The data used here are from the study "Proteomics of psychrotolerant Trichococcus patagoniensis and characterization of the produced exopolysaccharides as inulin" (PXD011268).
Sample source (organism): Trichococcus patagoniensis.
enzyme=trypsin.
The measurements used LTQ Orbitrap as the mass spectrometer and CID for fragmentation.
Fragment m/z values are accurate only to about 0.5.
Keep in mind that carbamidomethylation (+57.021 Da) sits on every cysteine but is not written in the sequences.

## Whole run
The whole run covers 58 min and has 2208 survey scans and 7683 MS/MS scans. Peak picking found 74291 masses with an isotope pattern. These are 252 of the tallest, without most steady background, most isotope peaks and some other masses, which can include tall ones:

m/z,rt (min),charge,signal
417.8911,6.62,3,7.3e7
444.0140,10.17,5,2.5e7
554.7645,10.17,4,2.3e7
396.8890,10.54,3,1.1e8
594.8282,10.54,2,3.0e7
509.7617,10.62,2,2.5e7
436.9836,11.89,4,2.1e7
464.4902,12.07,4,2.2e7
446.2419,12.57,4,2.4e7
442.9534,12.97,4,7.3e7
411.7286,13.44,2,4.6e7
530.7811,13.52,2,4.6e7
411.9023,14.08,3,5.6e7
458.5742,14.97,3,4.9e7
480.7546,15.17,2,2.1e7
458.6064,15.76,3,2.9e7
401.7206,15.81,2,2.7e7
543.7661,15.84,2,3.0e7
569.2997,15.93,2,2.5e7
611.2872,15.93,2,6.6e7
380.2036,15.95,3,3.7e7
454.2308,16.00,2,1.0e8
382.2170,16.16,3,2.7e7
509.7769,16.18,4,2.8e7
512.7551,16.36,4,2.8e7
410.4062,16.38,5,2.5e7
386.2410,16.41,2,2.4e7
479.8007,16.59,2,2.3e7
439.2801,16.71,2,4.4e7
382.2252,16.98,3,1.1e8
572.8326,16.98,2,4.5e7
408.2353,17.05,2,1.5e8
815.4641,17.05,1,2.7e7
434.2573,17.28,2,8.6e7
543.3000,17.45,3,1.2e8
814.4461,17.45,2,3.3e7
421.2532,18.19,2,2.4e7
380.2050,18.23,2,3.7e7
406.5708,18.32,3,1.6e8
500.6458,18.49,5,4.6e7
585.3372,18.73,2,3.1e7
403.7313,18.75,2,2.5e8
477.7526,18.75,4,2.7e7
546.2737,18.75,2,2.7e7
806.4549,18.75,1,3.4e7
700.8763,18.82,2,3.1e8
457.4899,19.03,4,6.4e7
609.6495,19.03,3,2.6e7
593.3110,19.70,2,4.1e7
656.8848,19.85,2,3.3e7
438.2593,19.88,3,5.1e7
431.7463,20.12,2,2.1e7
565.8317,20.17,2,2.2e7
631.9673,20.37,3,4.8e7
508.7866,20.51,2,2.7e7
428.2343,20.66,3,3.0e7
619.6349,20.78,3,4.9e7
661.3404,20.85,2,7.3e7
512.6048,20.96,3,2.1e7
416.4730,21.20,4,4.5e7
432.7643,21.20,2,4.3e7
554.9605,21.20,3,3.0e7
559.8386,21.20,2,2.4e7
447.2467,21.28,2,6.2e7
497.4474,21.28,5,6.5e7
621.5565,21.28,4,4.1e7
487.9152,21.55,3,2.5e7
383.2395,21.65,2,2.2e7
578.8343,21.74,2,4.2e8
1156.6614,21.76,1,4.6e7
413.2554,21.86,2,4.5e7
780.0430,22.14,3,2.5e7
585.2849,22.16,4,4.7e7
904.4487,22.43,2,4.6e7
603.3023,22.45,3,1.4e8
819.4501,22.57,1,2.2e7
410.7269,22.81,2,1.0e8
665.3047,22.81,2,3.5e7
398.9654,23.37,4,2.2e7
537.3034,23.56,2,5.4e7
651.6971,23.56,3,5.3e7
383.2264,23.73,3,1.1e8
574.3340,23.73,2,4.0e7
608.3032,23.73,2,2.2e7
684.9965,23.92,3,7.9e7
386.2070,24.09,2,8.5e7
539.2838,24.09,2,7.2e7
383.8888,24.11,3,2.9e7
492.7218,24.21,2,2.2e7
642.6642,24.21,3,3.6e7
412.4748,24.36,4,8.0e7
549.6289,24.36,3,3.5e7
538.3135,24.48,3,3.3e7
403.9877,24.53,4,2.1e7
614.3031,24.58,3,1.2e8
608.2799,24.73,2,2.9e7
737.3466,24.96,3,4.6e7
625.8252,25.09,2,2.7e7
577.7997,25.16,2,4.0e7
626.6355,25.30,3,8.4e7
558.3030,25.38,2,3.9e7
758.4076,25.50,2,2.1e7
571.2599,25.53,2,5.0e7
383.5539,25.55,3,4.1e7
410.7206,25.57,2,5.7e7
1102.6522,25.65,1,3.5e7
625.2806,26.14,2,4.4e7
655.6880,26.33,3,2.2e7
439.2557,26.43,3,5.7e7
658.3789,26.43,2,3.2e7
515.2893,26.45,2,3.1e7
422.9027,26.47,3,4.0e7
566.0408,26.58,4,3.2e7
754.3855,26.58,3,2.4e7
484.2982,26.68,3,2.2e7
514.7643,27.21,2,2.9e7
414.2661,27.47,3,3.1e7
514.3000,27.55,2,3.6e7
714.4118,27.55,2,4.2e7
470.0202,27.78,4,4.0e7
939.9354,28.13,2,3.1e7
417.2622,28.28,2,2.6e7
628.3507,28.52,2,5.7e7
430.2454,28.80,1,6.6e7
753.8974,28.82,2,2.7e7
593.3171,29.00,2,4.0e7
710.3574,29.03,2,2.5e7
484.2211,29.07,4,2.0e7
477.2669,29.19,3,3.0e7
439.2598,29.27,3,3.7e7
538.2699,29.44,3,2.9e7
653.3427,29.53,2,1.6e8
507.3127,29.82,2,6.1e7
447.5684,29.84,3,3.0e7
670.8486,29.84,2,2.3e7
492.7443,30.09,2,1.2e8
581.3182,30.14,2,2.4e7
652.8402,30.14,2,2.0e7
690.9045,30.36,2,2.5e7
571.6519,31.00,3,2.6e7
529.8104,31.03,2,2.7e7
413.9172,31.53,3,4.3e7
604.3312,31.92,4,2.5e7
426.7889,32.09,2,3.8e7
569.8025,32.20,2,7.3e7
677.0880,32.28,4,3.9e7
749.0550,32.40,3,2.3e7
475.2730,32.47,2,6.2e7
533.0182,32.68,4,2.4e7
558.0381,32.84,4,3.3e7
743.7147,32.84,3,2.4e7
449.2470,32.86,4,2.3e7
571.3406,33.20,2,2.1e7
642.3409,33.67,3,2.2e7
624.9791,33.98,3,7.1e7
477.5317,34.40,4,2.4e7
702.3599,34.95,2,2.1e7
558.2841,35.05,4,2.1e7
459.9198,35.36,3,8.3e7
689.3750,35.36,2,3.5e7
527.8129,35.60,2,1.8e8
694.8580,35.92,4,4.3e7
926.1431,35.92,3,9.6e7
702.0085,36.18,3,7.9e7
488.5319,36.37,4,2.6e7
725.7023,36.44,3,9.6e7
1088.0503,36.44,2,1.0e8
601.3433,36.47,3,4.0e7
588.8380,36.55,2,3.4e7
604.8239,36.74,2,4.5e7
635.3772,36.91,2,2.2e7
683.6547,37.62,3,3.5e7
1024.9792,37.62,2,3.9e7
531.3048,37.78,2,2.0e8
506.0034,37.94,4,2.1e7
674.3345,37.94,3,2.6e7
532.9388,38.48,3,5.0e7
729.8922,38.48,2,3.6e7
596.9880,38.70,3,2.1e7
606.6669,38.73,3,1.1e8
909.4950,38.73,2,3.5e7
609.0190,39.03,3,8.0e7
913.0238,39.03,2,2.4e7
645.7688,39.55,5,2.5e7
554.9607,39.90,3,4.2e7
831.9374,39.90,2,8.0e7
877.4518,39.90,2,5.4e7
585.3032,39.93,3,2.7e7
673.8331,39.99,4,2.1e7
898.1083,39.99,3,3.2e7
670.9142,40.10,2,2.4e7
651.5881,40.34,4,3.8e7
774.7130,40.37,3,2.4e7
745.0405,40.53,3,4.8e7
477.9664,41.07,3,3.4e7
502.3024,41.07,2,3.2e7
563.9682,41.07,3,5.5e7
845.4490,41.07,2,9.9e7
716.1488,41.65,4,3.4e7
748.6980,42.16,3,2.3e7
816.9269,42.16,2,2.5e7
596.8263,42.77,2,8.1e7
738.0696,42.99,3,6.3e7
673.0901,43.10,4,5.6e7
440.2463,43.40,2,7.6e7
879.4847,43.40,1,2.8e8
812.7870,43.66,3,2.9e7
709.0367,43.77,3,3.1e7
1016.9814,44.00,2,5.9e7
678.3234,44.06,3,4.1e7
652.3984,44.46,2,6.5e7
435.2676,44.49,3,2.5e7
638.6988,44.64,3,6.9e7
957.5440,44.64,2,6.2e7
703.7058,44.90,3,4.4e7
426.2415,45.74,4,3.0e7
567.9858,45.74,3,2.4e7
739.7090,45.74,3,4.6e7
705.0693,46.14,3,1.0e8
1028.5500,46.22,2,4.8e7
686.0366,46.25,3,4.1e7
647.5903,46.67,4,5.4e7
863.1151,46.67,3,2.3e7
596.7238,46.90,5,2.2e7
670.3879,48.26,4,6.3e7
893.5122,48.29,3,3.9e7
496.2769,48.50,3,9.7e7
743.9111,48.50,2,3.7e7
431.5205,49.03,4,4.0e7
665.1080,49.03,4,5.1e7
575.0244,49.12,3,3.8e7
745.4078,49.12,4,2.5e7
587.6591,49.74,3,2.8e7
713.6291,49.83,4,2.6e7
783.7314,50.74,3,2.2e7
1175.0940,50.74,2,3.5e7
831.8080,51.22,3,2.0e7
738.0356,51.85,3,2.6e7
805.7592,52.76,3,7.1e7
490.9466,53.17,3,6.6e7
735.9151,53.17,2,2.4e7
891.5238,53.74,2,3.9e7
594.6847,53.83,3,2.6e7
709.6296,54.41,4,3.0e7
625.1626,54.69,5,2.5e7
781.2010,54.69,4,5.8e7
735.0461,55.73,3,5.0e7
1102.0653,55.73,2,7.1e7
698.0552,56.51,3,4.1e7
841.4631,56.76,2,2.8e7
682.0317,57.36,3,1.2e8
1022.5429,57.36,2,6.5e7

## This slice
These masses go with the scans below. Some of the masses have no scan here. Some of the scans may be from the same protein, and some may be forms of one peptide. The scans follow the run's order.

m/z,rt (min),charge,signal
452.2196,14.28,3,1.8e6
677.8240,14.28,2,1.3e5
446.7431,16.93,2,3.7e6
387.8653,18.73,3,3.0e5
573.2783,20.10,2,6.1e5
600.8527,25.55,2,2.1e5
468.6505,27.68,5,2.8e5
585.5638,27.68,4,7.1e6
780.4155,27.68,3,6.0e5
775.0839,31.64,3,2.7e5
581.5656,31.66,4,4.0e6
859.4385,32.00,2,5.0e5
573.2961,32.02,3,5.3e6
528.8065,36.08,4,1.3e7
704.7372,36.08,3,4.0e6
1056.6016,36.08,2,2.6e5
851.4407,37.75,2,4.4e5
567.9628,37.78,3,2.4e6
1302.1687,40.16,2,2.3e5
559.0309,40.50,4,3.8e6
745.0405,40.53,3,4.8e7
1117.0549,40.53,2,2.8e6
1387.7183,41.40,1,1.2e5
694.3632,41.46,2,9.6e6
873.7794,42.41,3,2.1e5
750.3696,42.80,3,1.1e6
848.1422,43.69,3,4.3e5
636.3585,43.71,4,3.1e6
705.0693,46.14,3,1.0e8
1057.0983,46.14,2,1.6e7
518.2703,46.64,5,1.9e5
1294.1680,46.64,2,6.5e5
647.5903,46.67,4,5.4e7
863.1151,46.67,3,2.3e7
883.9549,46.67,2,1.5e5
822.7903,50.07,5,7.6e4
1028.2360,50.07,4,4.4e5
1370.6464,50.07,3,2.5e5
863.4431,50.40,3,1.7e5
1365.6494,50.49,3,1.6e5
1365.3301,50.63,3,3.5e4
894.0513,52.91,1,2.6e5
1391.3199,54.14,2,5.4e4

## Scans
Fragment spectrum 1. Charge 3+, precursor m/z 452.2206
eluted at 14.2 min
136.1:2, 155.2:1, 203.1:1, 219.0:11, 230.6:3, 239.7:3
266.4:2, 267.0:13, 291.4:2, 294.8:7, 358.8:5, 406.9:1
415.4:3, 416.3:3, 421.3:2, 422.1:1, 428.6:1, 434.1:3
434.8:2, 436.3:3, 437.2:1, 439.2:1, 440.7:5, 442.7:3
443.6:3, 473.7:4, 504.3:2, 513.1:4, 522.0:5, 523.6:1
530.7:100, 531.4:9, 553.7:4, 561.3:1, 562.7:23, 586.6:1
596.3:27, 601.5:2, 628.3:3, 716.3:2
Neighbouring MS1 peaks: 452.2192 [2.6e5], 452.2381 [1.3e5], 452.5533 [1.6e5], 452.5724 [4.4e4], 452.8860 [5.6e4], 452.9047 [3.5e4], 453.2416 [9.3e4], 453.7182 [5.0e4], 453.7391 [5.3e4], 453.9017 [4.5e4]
What each peak is: y6(2+) at 358.8, y8(2+) at 473.7, y9(2+) at 530.7, y10(2+) at 596.3, a2 at 267.0
Peptide matches:
1. YMNDDTQKLAR (confident)
Protein: Phosphoserine phosphatase (C8U37_11423, A0A2T5IHH9)

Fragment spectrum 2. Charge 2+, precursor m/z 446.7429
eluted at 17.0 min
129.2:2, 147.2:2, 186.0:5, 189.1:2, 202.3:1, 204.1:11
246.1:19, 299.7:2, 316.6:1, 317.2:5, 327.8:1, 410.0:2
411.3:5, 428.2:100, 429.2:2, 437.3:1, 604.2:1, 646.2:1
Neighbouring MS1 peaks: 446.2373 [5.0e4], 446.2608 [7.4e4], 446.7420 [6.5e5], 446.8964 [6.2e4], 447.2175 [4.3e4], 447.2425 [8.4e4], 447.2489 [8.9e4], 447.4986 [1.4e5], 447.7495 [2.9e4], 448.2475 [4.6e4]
What each peak is: none made
Peptide matches: none found

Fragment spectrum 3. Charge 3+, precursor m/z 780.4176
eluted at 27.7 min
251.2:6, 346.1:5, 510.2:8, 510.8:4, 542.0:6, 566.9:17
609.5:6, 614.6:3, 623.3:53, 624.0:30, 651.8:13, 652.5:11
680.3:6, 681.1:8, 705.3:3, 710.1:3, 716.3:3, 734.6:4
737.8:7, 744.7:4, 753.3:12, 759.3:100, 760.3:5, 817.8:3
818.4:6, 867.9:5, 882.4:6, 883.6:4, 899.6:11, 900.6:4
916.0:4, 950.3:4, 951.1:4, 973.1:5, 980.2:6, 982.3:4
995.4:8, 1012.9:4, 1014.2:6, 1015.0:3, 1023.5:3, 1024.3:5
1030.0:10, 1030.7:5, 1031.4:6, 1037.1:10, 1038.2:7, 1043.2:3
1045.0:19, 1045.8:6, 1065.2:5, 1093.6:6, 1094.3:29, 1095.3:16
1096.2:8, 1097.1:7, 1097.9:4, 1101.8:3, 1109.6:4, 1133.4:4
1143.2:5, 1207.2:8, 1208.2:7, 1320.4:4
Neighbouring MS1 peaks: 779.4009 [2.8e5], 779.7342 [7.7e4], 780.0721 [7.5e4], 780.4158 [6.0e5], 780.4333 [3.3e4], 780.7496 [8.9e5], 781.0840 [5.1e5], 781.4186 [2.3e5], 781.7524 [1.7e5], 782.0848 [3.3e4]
What each peak is: y4 at 542.0, y5 at 705.3, y8 at 980.2, y9 at 1037.1, y10 at 1094.3, y11 at 1207.2, y12 at 1320.4, y19(2+) at 1045.0, b10(2+) at 566.9, b11(2+) at 623.3, b13(2+) at 680.3, b16(2+) at 817.8, b17(2+) at 899.6, b19(2+) at 1023.5, y6-17 at 759.3, b3-18 at 346.1, b12(2+) or y12-18(2+) at 651.8, y6-17 iso1 at 760.3, y9 iso1 at 1038.2, y10 iso1 at 1095.3, y11 iso1 at 1208.2
Peptide matches:
1. HLLNKADKVLIGGGM[Oxidation]AYTFM[Oxidation]K (confident)
Protein: Phosphoglycerate kinase (pgk, A0A2T5IN96)

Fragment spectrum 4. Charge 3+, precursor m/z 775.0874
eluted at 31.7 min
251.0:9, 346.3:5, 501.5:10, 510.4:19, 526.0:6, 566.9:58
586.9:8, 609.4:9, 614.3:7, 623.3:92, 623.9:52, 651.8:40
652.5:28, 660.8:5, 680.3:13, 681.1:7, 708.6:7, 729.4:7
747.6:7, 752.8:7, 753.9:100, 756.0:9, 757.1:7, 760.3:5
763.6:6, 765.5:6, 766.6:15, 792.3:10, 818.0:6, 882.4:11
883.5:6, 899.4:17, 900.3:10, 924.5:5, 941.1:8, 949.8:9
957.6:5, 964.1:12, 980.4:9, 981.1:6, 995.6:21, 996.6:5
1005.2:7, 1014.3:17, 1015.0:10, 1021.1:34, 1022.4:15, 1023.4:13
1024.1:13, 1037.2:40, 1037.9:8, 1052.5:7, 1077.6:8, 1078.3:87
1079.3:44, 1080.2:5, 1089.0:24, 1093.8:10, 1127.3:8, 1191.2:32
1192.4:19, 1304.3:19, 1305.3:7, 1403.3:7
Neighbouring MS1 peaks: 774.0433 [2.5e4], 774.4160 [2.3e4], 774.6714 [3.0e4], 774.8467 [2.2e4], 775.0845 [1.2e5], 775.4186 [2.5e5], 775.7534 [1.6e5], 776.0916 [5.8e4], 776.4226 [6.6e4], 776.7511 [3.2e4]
Compared with scan 3, this peptide measures about 15.99 Da lighter. The peaks in common include that scan's b10(2+), b11(2+), b13(2+), b16(2+) and b17(2+). Shifted by that mass: that scan's y4 to 526.0, y8 to 964.1, y9 to 1021.1, y10 to 1078.3, y11 to 1191.2.
What each peak is: y4 at 526.0, y6 at 760.3, y8 at 964.1, y9 at 1021.1, y10 at 1078.3, y11 at 1191.2, y12 at 1304.3, y12(2+) at 652.5, y13 at 1403.3, y14(2+) at 766.6, y18(2+) at 980.4, y19(2+) at 1037.2, y20(2+) at 1093.8, y20(3+) at 729.4, b2 at 251.0, b7 at 792.3, b9(2+) at 510.4, b10(2+) at 566.9, b11(2+) at 623.3, b12(2+) at 651.8, b13(2+) at 680.3, b14(2+) at 708.6, b16(2+) at 818.0, b17(2+) at 899.4, b18(2+) at 949.8, b20(2+) at 1089.0, b11-18(2+) at 614.3, b19-18(2+) at 1014.3, y10 iso1 at 1079.3, y11 iso1 at 1192.4, y12 iso1 at 1305.3
Peptide matches:
1. HLLNKADKVLIGGGM[Oxidation]AYTFMK (confident)
Protein: Phosphoglycerate kinase (pgk, A0A2T5IN96)

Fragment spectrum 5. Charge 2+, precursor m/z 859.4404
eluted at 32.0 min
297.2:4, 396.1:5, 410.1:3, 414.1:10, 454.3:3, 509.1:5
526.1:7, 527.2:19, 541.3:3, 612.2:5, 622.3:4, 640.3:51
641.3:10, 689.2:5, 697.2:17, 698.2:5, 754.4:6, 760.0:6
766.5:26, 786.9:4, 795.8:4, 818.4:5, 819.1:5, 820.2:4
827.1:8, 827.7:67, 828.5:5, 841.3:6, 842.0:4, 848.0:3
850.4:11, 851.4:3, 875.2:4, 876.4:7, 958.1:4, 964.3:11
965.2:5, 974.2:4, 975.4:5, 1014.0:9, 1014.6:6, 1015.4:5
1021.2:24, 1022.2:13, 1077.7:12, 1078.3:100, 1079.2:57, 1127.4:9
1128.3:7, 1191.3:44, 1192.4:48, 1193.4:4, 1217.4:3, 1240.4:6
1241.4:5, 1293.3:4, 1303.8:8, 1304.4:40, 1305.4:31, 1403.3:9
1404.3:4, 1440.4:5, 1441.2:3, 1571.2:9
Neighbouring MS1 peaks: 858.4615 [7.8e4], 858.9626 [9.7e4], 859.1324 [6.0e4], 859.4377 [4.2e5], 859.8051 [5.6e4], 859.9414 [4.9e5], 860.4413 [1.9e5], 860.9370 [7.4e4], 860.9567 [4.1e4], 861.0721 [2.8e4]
Compared with scan 4, this peptide measures about 605.37 Da lighter. Recurring here: scan 4's y4, y8, y9, y10, y11, y12, y13 and y14(2+).
What each peak is: y4 at 526.1, y5 at 689.2, y8 at 964.3, y9 at 1021.2, y10 at 1078.3, y11 at 1191.3, y12 at 1304.4, y13 at 1403.3, y14(2+) at 766.5, b4 at 414.1, b5 at 527.2, b6 at 640.3, b7 at 697.2, b8 at 754.4, b12 at 1192.4, b14 at 1440.4, b4-18 at 396.1, b6-18 at 622.3, a6 at 612.2, parent-18(2+) at 850.4, b6 iso1 at 641.3, b7 iso1 at 698.2, y8 iso1 at 965.2, y9 iso1 at 1022.2, y10 iso1 at 1079.2, b12 iso1 at 1193.4, y12 iso1 at 1305.4, y13 iso1 at 1404.3, b14 iso1 at 1441.2
Peptide matches:
1. ADKVLIGGGM[Oxidation]AYTFMK (confident)
Protein: Phosphoglycerate kinase (pgk, A0A2T5IN96)

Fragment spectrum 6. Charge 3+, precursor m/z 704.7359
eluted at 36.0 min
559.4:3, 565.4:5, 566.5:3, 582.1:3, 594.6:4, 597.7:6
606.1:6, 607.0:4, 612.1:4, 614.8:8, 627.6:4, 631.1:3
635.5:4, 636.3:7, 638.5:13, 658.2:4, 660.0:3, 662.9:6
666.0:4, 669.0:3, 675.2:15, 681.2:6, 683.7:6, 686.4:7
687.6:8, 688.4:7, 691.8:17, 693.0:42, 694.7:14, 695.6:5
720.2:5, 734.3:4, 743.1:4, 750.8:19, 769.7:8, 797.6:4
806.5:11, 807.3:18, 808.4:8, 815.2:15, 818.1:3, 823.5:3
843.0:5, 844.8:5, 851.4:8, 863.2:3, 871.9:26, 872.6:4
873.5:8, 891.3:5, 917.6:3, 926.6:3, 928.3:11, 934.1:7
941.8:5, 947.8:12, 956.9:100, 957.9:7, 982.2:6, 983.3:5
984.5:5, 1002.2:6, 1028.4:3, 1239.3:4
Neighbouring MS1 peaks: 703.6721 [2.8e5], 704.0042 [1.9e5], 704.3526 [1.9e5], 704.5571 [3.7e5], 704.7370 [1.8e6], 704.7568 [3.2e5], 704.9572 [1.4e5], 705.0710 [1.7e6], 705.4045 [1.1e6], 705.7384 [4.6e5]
What each peak is: y5 at 559.4, y6 at 687.6, y8 at 873.5, y14(2+) at 750.8, y15(2+) at 807.3, y16(2+) at 871.9, y17(2+) at 928.3, y18(2+) at 956.9, y18(3+) at 638.5, b8 at 797.6, b18(2+) or y18-18(2+) at 947.8
Peptide matches:
1. AQGLEIGKSLLEADKVELAK (confident)
Protein: Phosphoglycerate kinase (pgk, A0A2T5IN96)

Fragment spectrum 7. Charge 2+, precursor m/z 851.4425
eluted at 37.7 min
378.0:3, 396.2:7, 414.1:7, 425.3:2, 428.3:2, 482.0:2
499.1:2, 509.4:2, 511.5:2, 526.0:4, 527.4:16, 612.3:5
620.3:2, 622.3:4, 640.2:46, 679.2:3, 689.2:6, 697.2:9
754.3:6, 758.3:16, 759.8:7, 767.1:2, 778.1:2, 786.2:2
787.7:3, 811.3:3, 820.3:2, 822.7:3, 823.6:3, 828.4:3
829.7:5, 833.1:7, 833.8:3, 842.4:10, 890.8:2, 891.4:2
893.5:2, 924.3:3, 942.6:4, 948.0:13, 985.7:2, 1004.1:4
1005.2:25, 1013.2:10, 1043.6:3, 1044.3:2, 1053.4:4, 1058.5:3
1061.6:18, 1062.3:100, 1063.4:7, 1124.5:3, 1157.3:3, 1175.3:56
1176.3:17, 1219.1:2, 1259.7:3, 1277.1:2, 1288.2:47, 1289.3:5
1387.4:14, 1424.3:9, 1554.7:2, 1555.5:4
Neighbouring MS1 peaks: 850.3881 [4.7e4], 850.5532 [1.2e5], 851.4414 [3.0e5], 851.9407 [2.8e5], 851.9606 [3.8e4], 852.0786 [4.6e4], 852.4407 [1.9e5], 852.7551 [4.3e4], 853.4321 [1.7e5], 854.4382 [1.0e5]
Against scan 5, the neutral mass is about 16.00 Da lighter. The peaks in common include that scan's b4, b5, b6, b7, b8, y4 and y5. Moved by the same mass: that scan's b14 to 1424.3, y8 to 948.0, y9 to 1005.2, y10 to 1062.3, y11 to 1175.3.
What each peak is: y4 at 526.0, y5 at 689.2, y8 at 948.0, y9 at 1005.2, y10 at 1062.3, y11 at 1175.3, y12 at 1288.2, y13 at 1387.4, y14(2+) at 758.3, b4 at 414.1, b5 at 527.4, b6 at 640.2, b7 at 697.2, b8 at 754.3, b9 at 811.3, b11 at 1013.2, b14 at 1424.3, b15 at 1555.5, y10-18 at 1044.3, y11-18 at 1157.3, b6-18 at 622.3, b7-18 at 679.2, b10-18 at 924.3, a5 at 499.1, parent-18(2+) at 842.4, y10 iso1 at 1063.4, y12 iso1 at 1289.3
Peptide matches:
1. ADKVLIGGGMAYTFMK (confident)
Protein: Phosphoglycerate kinase (pgk, A0A2T5IN96)

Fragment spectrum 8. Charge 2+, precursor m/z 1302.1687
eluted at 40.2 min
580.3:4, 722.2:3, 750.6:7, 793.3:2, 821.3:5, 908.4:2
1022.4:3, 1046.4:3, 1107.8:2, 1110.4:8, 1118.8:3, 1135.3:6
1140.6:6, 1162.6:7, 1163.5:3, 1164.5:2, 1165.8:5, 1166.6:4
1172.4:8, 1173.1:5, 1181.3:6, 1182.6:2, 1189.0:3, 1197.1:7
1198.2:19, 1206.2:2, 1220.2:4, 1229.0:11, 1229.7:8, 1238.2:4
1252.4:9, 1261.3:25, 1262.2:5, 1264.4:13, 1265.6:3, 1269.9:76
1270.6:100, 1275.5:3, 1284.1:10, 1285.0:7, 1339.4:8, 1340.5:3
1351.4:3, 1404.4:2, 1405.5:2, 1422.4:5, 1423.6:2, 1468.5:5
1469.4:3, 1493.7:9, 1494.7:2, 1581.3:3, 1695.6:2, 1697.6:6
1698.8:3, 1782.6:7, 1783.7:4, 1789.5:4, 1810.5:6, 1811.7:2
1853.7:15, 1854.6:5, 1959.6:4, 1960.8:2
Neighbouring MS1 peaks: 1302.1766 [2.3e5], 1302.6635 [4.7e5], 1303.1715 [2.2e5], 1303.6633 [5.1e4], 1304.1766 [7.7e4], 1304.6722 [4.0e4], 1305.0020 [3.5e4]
What each peak is: y9 at 1110.4, y10 at 1181.3, y11 at 1252.4, y12 at 1339.4, y13 at 1468.5, y15 at 1695.6, y17 at 1853.7, y23(2+) at 1198.2, b9 at 821.3, b11 at 1022.4, b12 at 1135.3, b13 at 1264.4, b14 at 1351.4, b15 at 1422.4, b16 at 1493.7, b18 at 1697.6, b24(2+) at 1229.0, b15-18 at 1404.4, b15-17 at 1405.5, a8 at 722.2, b13 iso1 at 1265.6, y12 iso1 at 1340.5, b15 iso1 at 1423.6, y13 iso1 at 1469.4, b16 iso1 at 1494.7, b18 iso1 at 1698.8, y17 iso1 at 1854.6
Peptide matches:
1. AHASNVGIASNLESAAGFLM[Oxidation]EKEIK (confident)
Protein: Phosphoglycerate kinase (pgk, A0A2T5IN96)

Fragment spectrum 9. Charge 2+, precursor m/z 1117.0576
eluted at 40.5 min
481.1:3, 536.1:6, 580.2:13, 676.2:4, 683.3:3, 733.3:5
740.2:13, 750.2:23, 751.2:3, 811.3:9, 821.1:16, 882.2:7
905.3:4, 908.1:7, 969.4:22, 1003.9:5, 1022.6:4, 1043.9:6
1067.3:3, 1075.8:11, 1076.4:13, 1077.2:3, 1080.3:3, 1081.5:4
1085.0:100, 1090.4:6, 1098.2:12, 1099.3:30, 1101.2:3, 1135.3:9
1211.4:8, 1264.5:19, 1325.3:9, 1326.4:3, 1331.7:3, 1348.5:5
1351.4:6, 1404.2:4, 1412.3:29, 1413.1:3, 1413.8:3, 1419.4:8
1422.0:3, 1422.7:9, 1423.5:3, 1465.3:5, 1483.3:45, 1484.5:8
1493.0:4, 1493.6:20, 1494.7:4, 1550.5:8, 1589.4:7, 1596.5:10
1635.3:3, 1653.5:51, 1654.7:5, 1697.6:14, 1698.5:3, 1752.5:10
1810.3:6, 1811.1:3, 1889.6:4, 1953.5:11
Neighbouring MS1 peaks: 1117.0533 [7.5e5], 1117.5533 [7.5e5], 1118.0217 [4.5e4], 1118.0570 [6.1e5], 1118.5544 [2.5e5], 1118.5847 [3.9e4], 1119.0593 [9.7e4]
Relative to scan 8, this peptide measures about 370.22 Da lighter. Shared peaks include that scan's b9, b12, b13, b14, b15, b16 and b18. Shifted by that mass: that scan's y9 to 740.2 (y6 here), y10 to 811.3 (y7 here), y11 to 882.2 (y8 here), y12 to 969.4 (y9 here), y13 to 1098.2 (y10 here).
What each peak is: y4 at 536.1, y5 at 683.3, y6 at 740.2, y7 at 811.3, y8 at 882.2, y9 at 969.4, y10 at 1098.2, y11 at 1211.4, y12 at 1325.3, y13 at 1412.3, y14 at 1483.3, y15 at 1596.5, y16 at 1653.5, y17 at 1752.5, y19 at 1953.5, b5 at 481.1, b6 at 580.2, b8 at 750.2, b9 at 821.1, b10 at 908.1, b12 at 1135.3, b13 at 1264.5, b14 at 1351.4, b15 at 1422.7, b16 at 1493.6, b17 at 1550.5, b18 at 1697.6, y10-18 at 1080.3, b8 iso1 at 751.2, y12 iso1 at 1326.4, y13 iso1 at 1413.1, b15 iso1 at 1423.5, y14 iso1 at 1484.5, b16 iso1 at 1494.7, y16 iso1 at 1654.7, b18 iso1 at 1698.5
Peptide matches:
1. AHASNVGIASNLESAAGFLM[Oxidation]EK (confident)
Protein: Phosphoglycerate kinase (pgk, A0A2T5IN96)

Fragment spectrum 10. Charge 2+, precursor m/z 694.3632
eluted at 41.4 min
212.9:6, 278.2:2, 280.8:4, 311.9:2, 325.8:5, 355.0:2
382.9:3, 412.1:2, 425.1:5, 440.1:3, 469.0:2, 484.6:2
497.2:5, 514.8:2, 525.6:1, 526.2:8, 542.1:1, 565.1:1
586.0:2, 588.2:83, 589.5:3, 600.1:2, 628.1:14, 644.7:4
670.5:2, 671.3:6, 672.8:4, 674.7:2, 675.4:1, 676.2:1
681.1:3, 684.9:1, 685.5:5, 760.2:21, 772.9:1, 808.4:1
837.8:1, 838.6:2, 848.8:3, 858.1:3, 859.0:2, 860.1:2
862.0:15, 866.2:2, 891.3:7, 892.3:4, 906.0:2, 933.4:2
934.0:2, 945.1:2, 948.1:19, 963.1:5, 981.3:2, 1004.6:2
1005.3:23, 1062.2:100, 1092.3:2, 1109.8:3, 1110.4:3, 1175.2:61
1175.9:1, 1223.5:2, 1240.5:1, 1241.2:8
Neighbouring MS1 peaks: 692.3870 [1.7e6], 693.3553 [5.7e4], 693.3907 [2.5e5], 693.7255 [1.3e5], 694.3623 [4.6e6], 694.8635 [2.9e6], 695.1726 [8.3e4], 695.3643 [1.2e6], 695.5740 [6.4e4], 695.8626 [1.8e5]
Relative to scan 7, this peptide measures about 314.16 Da lighter. Shared peaks include scan 7's y4, y8, y9, y10 and y11. Moved by the same mass: that scan's b5 to 212.9 (b2 here), b7 to 382.9 (b4 here), b8 to 440.1 (b5 here), b9 to 497.2 (b6 here), b14 to 1110.4 (b11 here).
What each peak is: y3 at 425.1, y4 at 526.2, y6 at 760.2, y7 at 891.3, y8 at 948.1, y9 at 1005.3, y10 at 1062.2, y11 at 1175.2, y11(2+) at 588.2, y12(2+) at 644.7, b2 at 212.9, b4 at 382.9, b5 at 440.1, b6 at 497.2, b7 at 628.1, b9 at 862.0, b11 at 1110.4, b12 at 1241.2, b8-18 at 681.1, b11-18 at 1092.3, a4 at 355.0, a5 at 412.1, a7 at 600.1, y7 iso1 at 892.3
Peptide matches:
1. VLIGGGMAYTFMK (confident)
Protein: Phosphoglycerate kinase (pgk, A0A2T5IN96)

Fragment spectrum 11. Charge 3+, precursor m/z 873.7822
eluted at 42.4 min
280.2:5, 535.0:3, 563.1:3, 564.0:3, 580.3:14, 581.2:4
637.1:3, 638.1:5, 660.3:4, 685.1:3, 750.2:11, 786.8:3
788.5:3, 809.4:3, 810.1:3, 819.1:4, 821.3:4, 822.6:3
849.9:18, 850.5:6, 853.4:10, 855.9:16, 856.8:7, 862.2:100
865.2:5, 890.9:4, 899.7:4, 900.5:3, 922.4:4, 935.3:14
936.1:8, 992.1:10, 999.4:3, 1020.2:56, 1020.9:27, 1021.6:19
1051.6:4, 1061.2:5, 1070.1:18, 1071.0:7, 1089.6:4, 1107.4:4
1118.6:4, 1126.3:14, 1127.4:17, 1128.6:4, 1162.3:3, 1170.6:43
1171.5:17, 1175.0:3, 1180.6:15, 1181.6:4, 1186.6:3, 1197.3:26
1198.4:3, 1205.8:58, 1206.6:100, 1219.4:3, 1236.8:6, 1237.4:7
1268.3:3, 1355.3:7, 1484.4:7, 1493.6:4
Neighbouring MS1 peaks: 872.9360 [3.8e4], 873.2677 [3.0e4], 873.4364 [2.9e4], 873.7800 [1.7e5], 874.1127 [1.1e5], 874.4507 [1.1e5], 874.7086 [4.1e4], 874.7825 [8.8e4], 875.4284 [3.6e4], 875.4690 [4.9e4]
Against scan 8, the neutral mass is about 16.00 Da heavier. The peaks in common include that scan's b9 and b16. Moved by the same mass: scan 8's y9 to 1126.3, y10 to 1197.3, y11 to 1268.3, y12 to 1355.3, y13 to 1484.4.
What each peak is: y6 at 809.4, y7 at 922.4, y9 at 1126.3, y10 at 1197.3, y11 at 1268.3, y12 at 1355.3, y13 at 1484.4, y16(2+) at 899.7, y17(2+) at 935.3, y18(2+) at 992.1, y19(2+) at 1020.2, y20(2+) at 1070.1, y21(2+) at 1127.4, y22(2+) at 1170.6, y23(2+) at 1206.6, b6 at 580.3, b7 at 637.1, b8 at 750.2, b9 at 821.3, b16 at 1493.6, b23(2+) at 1180.6, b6-17 at 563.1, y24(3+) or b18(2+) at 849.9, b6 iso1 at 581.2, y10 iso1 at 1198.4
Peptide matches:
1. AHASNVGIASNLESAAGFLM[Dioxidation]EKEIK (likely)
Protein: Phosphoglycerate kinase (pgk, A0A2T5IN96), if the peptide is right

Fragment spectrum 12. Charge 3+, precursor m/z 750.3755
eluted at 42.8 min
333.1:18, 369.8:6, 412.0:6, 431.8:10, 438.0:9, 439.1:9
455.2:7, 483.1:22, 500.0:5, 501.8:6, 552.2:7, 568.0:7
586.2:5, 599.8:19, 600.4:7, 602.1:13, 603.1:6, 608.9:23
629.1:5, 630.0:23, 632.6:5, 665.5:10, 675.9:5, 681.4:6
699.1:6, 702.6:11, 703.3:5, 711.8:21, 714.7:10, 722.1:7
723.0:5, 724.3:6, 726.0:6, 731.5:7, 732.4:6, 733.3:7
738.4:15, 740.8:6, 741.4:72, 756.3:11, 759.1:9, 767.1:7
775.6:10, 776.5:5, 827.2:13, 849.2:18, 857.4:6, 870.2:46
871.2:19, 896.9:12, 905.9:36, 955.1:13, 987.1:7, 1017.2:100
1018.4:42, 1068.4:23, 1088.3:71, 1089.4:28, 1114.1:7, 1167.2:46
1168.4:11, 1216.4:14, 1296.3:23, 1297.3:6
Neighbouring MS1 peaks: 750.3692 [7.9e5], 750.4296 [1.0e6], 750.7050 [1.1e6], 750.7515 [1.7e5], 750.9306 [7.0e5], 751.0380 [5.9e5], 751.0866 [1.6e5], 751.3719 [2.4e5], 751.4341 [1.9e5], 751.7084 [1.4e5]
What each peak is: y3 at 439.1, y4 at 552.2, y6 at 756.3, y13(2+) at 714.7, b15(2+) at 711.8, b19(2+) at 905.9, y5-18 at 681.4, y14-18(2+) at 741.4, b8-17 at 733.3, b19-18(2+) at 896.9, y6-18 or b16-18(2+) at 738.4, y7 or y16-17(2+) at 827.2
Peptide matches:
1. AHASNVGIASNLESAAGFLM[Dioxidation]EK (probable)
Protein: Phosphoglycerate kinase (pgk, A0A2T5IN96)

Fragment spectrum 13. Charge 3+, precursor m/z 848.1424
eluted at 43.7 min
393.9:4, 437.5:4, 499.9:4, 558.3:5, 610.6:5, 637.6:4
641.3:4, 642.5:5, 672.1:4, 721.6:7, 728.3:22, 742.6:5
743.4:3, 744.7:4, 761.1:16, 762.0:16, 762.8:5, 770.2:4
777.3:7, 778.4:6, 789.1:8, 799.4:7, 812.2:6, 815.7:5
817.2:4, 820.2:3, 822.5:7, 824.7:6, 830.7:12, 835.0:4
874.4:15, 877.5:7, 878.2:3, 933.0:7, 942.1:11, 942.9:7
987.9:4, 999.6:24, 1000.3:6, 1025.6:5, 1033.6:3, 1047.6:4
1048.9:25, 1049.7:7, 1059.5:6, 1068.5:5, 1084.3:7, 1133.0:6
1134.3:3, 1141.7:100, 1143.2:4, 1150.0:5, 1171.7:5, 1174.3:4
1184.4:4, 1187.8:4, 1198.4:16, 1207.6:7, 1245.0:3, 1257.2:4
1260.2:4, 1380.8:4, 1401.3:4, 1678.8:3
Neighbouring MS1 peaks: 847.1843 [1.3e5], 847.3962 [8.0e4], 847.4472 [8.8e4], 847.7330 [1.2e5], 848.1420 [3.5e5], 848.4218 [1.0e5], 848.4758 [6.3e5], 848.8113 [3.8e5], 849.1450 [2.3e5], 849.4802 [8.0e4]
What each peak is: y9 at 874.4, y17(2+) at 877.5, y18(2+) at 942.1, y19(2+) at 999.6, y20(2+) at 1048.9, y23(2+) at 1141.7, b8 at 789.1, b16(2+) at 835.0, y8 or b23(3+) at 761.1, y24(2+) or b24(2+) at 1198.4
Peptide matches:
1. FIGGAVDEPVRPFVAILGGAKVSDK (confident)
Protein: Phosphoglycerate kinase (pgk, A0A2T5IN96)

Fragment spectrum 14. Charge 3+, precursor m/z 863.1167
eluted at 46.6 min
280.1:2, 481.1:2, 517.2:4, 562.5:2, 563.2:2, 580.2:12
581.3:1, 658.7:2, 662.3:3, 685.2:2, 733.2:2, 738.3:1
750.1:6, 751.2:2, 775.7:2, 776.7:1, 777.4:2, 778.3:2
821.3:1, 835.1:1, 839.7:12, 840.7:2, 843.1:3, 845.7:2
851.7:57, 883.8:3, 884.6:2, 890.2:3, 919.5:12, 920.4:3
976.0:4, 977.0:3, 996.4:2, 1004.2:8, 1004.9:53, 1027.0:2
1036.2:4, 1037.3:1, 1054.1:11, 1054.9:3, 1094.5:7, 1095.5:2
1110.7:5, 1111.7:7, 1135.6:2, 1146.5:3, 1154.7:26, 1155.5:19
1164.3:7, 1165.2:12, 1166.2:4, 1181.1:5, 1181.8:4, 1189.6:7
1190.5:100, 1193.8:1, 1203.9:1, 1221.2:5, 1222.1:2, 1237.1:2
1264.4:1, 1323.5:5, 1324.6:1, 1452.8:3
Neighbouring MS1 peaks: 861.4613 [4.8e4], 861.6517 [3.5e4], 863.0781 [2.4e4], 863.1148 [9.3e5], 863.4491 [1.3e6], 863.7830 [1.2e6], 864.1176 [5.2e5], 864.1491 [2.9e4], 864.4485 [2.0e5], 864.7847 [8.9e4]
Relative to scan 8, this peptide measures about 15.99 Da lighter. Shared peaks include that scan's b9. Shifted by that mass, divided by the ion's charge: scan 8's b24(2+) to 1221.2, y9 to 1094.5, y12 to 1323.5, y23(2+) to 1190.5.
What each peak is: y4 at 517.2, y6 at 777.4, y9 at 1094.5, y12 at 1323.5, y12(2+) at 662.3, y16(2+) at 883.8, y17(2+) at 919.5, y18(2+) at 976.0, y19(2+) at 1004.9, y20(2+) at 1054.1, y22(2+) at 1154.7, y23(2+) at 1190.5, y24(3+) at 839.7, b5 at 481.1, b6 at 580.2, b8 at 750.1, b9 at 821.3, b23(2+) at 1164.3, b24(2+) at 1221.2, y23-18(2+) at 1181.1, b21-18(2+) at 1027.0, b6 iso1 at 581.3, b8 iso1 at 751.2, y9 iso1 at 1095.5, y12 iso1 at 1324.6
Peptide matches:
1. AHASNVGIASNLESAAGFLMEKEIK (confident)
Protein: Phosphoglycerate kinase (pgk, A0A2T5IN96)

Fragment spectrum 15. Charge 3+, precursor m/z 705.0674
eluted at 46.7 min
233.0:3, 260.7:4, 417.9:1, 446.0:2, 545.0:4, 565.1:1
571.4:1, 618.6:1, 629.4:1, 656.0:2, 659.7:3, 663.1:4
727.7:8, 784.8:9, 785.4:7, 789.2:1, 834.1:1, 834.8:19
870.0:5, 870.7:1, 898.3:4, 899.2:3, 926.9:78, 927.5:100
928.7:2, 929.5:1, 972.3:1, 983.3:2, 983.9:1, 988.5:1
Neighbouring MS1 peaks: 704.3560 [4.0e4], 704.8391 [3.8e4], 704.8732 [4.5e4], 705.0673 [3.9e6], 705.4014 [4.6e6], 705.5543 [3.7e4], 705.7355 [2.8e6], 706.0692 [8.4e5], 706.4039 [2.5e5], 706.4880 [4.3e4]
Compared with scan 13, this peptide measures about 429.22 Da lighter. Shifted by that mass, divided by the ion's charge: that scan's y17(2+) to 663.1 (y13(2+) here), y18(2+) to 727.7 (y14(2+) here), y19(2+) to 784.8 (y15(2+) here), y23(2+) to 927.5 (y19(2+) here).
What each peak is: y13(2+) at 663.1, y14(2+) at 727.7, y15(2+) at 784.8, y17(2+) at 870.0, y18(2+) at 898.3, y19(2+) at 927.5, b2 at 260.7, b6 at 545.0, a2 at 233.0, b16(2+) or y16(2+) at 834.8
Peptide matches:
1. FIGGAVDEPVRPFVAILGGAK (confident)
Protein: Phosphoglycerate kinase (pgk, A0A2T5IN96)

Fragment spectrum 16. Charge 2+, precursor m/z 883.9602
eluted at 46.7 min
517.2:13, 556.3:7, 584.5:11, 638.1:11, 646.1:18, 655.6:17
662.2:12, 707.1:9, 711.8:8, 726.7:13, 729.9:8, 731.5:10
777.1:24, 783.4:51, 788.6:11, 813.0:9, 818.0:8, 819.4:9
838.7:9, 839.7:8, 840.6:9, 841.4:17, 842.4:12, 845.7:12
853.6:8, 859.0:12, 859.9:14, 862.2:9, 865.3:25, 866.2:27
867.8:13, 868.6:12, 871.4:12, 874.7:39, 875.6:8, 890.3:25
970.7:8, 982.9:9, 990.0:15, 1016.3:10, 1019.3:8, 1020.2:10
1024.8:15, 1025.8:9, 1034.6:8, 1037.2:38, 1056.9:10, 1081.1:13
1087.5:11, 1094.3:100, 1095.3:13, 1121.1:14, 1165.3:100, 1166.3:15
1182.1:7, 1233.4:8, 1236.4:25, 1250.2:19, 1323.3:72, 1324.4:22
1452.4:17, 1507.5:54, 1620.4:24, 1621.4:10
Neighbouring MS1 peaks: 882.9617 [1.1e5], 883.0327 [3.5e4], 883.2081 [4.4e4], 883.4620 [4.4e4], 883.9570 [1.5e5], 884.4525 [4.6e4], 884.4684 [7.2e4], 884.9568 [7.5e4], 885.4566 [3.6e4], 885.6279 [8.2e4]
Against scan 14, the neutral mass is about 820.42 Da lighter. The two peak together, so the shorter may have broken off the longer in the ion source. Shared peaks include that scan's y4, y6, y9, y12 and y12(2+).
What each peak is: y4 at 517.2, y5 at 646.1, y6 at 777.1, y7 at 890.3, y8 at 1037.2, y9 at 1094.3, y10 at 1165.3, y11 at 1236.4, y12 at 1323.3, y12(2+) at 662.2, y13 at 1452.4, y13(2+) at 726.7, y14(2+) at 783.4, b8 at 729.9, b10 at 990.0, b11 at 1121.1, b12 at 1250.2, b14 at 1507.5, b15 at 1620.4, y8-18 at 1019.3, y8-17 at 1020.2, b9-18 at 859.0, b12-17 at 1233.4, parent-18(2+) at 874.7, y9 iso1 at 1095.3, y10 iso1 at 1166.3, y12 iso1 at 1324.4, b15 iso1 at 1621.4
Peptide matches:
1. SNLESAAGFLMEKEIK (confident)
Protein: Phosphoglycerate kinase (pgk, A0A2T5IN96)

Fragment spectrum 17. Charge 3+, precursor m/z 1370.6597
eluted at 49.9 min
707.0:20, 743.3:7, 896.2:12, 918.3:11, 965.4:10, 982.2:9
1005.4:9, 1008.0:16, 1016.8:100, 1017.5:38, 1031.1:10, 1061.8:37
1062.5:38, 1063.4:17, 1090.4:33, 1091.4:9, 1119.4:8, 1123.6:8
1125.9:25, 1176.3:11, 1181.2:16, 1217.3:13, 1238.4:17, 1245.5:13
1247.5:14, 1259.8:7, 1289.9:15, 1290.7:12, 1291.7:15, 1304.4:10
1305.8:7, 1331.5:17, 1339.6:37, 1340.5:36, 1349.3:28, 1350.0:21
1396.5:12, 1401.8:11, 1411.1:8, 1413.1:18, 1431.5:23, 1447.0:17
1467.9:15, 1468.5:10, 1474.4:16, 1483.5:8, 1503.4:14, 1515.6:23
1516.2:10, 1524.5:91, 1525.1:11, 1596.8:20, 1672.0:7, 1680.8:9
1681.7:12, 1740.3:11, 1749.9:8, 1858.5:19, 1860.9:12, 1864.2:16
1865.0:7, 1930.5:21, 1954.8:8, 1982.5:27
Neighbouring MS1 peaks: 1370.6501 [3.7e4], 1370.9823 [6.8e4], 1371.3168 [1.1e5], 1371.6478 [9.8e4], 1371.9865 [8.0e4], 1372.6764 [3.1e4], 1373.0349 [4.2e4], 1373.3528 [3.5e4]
What each peak is: y9 at 1005.4, y10 at 1062.5, y12 at 1290.7, y16 at 1749.9, y19(2+) at 1016.8, y20(2+) at 1090.4, y21(2+) at 1125.9, y23(2+) at 1247.5, y24(2+) at 1304.4, y26(2+) at 1396.5, y27(2+) at 1447.0, y28(2+) at 1503.4, y30(2+) at 1596.8, b8 at 918.3, b11 at 1217.3, b13 at 1431.5, b18 at 1930.5, b21(2+) at 1123.6, b27(2+) at 1467.9, b28(2+) at 1524.5, b32(2+) at 1680.8, b35(2+) at 1858.5, b37(2+) at 1982.5, y19-18(2+) at 1008.0, y23-18(2+) at 1238.4, b28-18(2+) at 1515.6, y10 iso1 at 1063.4
Peptide matches:
1. M[Oxidation]AHEFGNDGEITIANNEAFPADQM[Oxidation]ALDIGPASIELFTK (probable)
Protein: Phosphoglycerate kinase (pgk, A0A2T5IN96)

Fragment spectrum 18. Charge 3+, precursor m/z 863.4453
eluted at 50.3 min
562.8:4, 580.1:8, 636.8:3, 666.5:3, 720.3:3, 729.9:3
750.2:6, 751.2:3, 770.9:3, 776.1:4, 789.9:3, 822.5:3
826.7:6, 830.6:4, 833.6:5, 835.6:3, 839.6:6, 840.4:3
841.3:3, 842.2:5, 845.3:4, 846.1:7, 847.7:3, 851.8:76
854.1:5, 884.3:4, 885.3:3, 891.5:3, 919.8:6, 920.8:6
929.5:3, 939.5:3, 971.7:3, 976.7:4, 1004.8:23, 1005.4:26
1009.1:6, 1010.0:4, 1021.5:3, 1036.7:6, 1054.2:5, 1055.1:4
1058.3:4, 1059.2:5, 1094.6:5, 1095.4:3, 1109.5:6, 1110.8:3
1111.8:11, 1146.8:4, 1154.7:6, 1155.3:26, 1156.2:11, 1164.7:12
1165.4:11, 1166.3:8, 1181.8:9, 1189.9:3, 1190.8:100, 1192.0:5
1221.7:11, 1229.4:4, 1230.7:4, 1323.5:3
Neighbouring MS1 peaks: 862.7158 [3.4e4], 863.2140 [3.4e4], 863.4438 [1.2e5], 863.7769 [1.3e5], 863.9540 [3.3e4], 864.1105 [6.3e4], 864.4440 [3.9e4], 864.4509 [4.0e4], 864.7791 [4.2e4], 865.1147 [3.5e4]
Relative to scan 14, this peptide measures about 0.99 Da heavier. Shared peaks include that scan's b8, b23(2+), b24(2+), y9, y12, y17(2+), y19(2+) and y23(2+).
What each peak is: y9 at 1094.6, y10 at 1165.4, y12 at 1323.5, y17(2+) at 919.8, y19(2+) at 1004.8, y21(2+) at 1111.8, y22(2+) at 1155.3, y23(2+) at 1190.8, b6 at 580.1, b8 at 750.2, b23(2+) at 1164.7, b24(2+) at 1221.7, y23-18(2+) or y23-17(2+) at 1181.8, b8 iso1 at 751.2, y9 iso1 at 1095.4, y10 iso1 at 1166.3
Peptide matches:
1. AHASNVGIASN[Deamidated]LESAAGFLMEKEIK (possible)
2. AHASN[Deamidated]VGIASNLESAAGFLMEKEIK (unlikely)
Too few site-determining ions to place the modification firmly.
Protein: Phosphoglycerate kinase (pgk, A0A2T5IN96), if the peptide is right

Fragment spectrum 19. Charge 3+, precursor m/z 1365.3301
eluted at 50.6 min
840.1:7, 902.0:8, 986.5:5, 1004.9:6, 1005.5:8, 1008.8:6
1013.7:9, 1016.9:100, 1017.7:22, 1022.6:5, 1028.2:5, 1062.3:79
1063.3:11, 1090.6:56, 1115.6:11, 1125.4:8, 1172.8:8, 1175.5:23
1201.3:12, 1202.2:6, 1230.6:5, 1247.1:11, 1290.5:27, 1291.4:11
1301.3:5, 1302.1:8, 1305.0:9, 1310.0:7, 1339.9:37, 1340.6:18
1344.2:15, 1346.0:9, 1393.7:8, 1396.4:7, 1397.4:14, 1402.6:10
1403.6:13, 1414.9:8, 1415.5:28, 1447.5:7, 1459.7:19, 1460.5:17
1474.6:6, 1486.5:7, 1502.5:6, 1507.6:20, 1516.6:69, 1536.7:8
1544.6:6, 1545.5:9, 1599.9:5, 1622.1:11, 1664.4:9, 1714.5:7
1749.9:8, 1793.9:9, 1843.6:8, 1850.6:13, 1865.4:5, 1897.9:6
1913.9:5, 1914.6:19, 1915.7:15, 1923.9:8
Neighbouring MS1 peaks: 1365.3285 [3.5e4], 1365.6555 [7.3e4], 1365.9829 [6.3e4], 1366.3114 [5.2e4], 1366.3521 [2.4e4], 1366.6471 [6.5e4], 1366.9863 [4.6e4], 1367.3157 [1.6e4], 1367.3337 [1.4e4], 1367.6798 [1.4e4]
Relative to scan 17, the neutral mass is about 15.99 Da lighter. The peaks in common include scan 17's y10, y12, y16, y19(2+), y20(2+) and y26(2+). Moved by the same mass, divided by the ion's charge: scan 17's b11 to 1201.3, b13 to 1415.5, b18 to 1914.6, b21(2+) to 1115.6, b28(2+) to 1516.6.
What each peak is: y10 at 1062.3, y11 at 1175.5, y12 at 1290.5, y13 at 1403.6, y14 at 1474.6, y16 at 1749.9, y19(2+) at 1016.9, y20(2+) at 1090.6, y24(2+) at 1305.0, y25(2+) at 1339.9, y26(2+) at 1396.4, y27(2+) at 1447.5, b11 at 1201.3, b13 at 1415.5, b14 at 1486.5, b16 at 1714.5, b17 at 1843.6, b18 at 1914.6, b21(2+) at 1115.6, b22(2+) at 1172.8, b25(2+) at 1346.0, b26(2+) at 1402.6, b28(2+) at 1516.6, b29(2+) at 1545.5, b34(2+) at 1793.9, b35(2+) at 1850.6, b36(2+) at 1923.9, b13-18 at 1397.4, b28-18(2+) at 1507.6, y10 iso1 at 1063.3, b11 iso1 at 1202.2, y12 iso1 at 1291.4, b18 iso1 at 1915.7
Peptide matches:
1. MAHEFGNDGEITIANNEAFPADQM[Oxidation]ALDIGPASIELFTK (probable)
Protein: Phosphoglycerate kinase (pgk, A0A2T5IN96)

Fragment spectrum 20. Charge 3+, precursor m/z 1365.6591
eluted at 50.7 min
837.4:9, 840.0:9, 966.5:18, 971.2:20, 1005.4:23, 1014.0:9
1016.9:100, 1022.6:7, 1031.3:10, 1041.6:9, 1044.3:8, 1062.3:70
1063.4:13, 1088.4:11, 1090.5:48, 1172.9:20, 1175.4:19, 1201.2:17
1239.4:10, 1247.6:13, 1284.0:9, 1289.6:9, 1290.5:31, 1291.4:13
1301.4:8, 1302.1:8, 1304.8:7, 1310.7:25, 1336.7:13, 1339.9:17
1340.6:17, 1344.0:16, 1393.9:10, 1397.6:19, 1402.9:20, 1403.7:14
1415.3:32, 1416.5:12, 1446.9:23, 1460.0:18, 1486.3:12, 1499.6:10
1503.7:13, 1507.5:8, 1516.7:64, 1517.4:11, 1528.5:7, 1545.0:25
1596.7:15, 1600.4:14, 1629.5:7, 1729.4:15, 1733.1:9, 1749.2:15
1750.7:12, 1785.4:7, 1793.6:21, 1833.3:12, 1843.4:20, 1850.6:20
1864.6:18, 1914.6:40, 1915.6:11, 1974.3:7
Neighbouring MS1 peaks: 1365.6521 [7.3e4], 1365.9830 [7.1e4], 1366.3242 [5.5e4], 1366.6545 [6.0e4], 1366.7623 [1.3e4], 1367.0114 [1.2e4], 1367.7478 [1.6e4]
What each peak is: y9 at 1005.4, y10 at 1062.3, y11 at 1175.4, y12 at 1290.5, y17 at 1864.6, y19(2+) at 1016.9, y20(2+) at 1090.5, y23(2+) at 1247.6, y24(2+) at 1304.8, y25(2+) at 1339.9, y27(2+) at 1446.9, y28(2+) at 1503.7, y30(2+) at 1596.7, b11 at 1201.2, b13 at 1415.3, b14 at 1486.3, b15 at 1600.4, b17 at 1843.4, b18 at 1914.6, b19(2+) at 1031.3, b22(2+) at 1172.9, b26(2+) at 1402.9, b27(2+) at 1460.0, b28(2+) at 1516.7, b29(2+) at 1545.0, b31(2+) at 1629.5, b34(2+) at 1793.6, b35(2+) at 1850.6, b37(2+) at 1974.3, y10-18 at 1044.3, b24-18(2+) at 1301.4, b28-18(2+) at 1507.5, y10 iso1 at 1063.4, y12 iso1 at 1291.4, b13 iso1 at 1416.5, b18 iso1 at 1915.6
Peptide matches:
1. MAHEFGNDGEITIANNEAFPADQM[Oxidation]ALDIGPASIELFTK as its M+1 isotope (confident)
Protein: Phosphoglycerate kinase (pgk, A0A2T5IN96)

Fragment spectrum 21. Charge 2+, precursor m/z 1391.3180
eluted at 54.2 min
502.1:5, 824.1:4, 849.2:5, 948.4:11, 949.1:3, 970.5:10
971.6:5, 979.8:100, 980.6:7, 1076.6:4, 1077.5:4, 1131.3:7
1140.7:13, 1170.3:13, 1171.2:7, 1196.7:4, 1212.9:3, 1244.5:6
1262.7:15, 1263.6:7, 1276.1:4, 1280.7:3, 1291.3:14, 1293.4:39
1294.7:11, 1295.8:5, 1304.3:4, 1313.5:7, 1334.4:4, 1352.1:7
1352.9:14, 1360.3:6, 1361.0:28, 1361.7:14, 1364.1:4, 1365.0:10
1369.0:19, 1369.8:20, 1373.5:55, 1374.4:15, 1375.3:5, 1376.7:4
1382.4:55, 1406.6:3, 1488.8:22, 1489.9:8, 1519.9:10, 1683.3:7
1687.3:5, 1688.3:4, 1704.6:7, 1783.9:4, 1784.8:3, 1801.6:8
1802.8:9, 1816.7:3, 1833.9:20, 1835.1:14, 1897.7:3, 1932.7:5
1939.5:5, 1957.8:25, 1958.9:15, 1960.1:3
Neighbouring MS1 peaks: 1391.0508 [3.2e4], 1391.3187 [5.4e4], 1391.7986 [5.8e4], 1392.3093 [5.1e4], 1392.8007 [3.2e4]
What each peak is: y4 at 502.1, y7 at 849.2, y8 at 948.4, y11 at 1262.7, y13 at 1488.8, y17 at 1957.8, y17(2+) at 979.8, y23(2+) at 1291.3, b12 at 1293.4, b13 at 1406.6, b14 at 1519.9, b17 at 1833.9, b21(2+) at 1140.7, y11-18 at 1244.5, y16-18 at 1783.9, y17-18(2+) at 970.5, b10-17 at 1076.6, parent-18(2+) at 1382.4, y11 iso1 at 1263.6, y13 iso1 at 1489.9, b17 iso1 at 1835.1, y17 iso1 at 1958.9
Peptide matches:
1. LSLKPVADRLAELLGKEVTFVPETR (probable)
Protein: Phosphoglycerate kinase (pgk, A0A2T5IN96)

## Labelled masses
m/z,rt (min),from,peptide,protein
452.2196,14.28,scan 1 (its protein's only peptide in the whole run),YMNDDTQKLAR,Phosphoserine phosphatase (A0A2T5IHH9) (rests on one peptide)
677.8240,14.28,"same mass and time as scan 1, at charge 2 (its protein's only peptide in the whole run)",YMNDDTQKLAR,Phosphoserine phosphatase (A0A2T5IHH9) (rests on one peptide)
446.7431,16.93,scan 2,not assigned,-
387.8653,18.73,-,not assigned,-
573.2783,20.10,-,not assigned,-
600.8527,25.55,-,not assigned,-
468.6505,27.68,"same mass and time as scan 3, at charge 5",HLLNKADKVLIGGGM[Oxidation]AYTFM[Oxidation]K,pgk
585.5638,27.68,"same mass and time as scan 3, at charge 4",HLLNKADKVLIGGGM[Oxidation]AYTFM[Oxidation]K,pgk
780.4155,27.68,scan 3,HLLNKADKVLIGGGM[Oxidation]AYTFM[Oxidation]K,pgk
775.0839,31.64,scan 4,HLLNKADKVLIGGGM[Oxidation]AYTFMK,pgk
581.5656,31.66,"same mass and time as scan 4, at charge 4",HLLNKADKVLIGGGM[Oxidation]AYTFMK,pgk
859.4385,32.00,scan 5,ADKVLIGGGM[Oxidation]AYTFMK,pgk
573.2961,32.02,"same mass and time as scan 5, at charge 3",ADKVLIGGGM[Oxidation]AYTFMK,pgk
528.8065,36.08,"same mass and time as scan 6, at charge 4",AQGLEIGKSLLEADKVELAK,pgk
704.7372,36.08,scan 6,AQGLEIGKSLLEADKVELAK,pgk
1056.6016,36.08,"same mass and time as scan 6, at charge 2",AQGLEIGKSLLEADKVELAK,pgk
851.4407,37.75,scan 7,ADKVLIGGGMAYTFMK,pgk
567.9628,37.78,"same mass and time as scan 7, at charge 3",ADKVLIGGGMAYTFMK,pgk
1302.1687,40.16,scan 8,AHASNVGIASNLESAAGFLM[Oxidation]EKEIK,pgk
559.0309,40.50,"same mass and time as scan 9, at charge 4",AHASNVGIASNLESAAGFLM[Oxidation]EK,pgk
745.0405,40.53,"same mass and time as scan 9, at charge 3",AHASNVGIASNLESAAGFLM[Oxidation]EK,pgk
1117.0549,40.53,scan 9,AHASNVGIASNLESAAGFLM[Oxidation]EK,pgk
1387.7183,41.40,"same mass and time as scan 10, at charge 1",VLIGGGMAYTFMK,pgk
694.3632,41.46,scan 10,VLIGGGMAYTFMK,pgk
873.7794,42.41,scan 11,AHASNVGIASNLESAAGFLM[Dioxidation]EKEIK (uncertain),"pgk, if the peptide is right"
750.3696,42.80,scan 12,AHASNVGIASNLESAAGFLM[Dioxidation]EK,pgk
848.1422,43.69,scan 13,FIGGAVDEPVRPFVAILGGAKVSDK,pgk
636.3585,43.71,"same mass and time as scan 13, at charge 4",FIGGAVDEPVRPFVAILGGAKVSDK,pgk
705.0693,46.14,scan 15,FIGGAVDEPVRPFVAILGGAK,pgk
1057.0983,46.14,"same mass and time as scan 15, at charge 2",FIGGAVDEPVRPFVAILGGAK,pgk
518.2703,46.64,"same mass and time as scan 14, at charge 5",AHASNVGIASNLESAAGFLMEKEIK,pgk
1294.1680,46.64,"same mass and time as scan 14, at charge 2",AHASNVGIASNLESAAGFLMEKEIK,pgk
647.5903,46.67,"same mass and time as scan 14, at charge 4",AHASNVGIASNLESAAGFLMEKEIK,pgk
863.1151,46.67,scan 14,AHASNVGIASNLESAAGFLMEKEIK,pgk
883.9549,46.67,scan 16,SNLESAAGFLMEKEIK,pgk
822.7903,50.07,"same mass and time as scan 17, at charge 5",M[Oxidation]AHEFGNDGEITIANNEAFPADQM[Oxidation]ALDIGPASIELFTK,pgk
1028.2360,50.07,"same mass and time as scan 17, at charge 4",M[Oxidation]AHEFGNDGEITIANNEAFPADQM[Oxidation]ALDIGPASIELFTK,pgk
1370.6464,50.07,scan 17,M[Oxidation]AHEFGNDGEITIANNEAFPADQM[Oxidation]ALDIGPASIELFTK,pgk
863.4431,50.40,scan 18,AHASNVGIASN[Deamidated]LESAAGFLMEKEIK (uncertain),"pgk, if the peptide is right"
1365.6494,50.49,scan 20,MAHEFGNDGEITIANNEAFPADQM[Oxidation]ALDIGPASIELFTK as its M+1 isotope,pgk
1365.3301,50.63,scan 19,MAHEFGNDGEITIANNEAFPADQM[Oxidation]ALDIGPASIELFTK,pgk
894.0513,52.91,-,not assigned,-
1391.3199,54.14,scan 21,LSLKPVADRLAELLGKEVTFVPETR,pgk

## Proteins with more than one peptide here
- Scans 3, 4, 5, 6, 7, 8, 9, 10, 12, 13, 14, 15, 16, 17, 19, 20 and 21: 11 peptides of Phosphoglycerate kinase (pgk, A0A2T5IN96). These scans cover residues 72-96, 157-206, 212-252 and 270-307 of its 396 residues. Scans 11 and 18 may belong here too.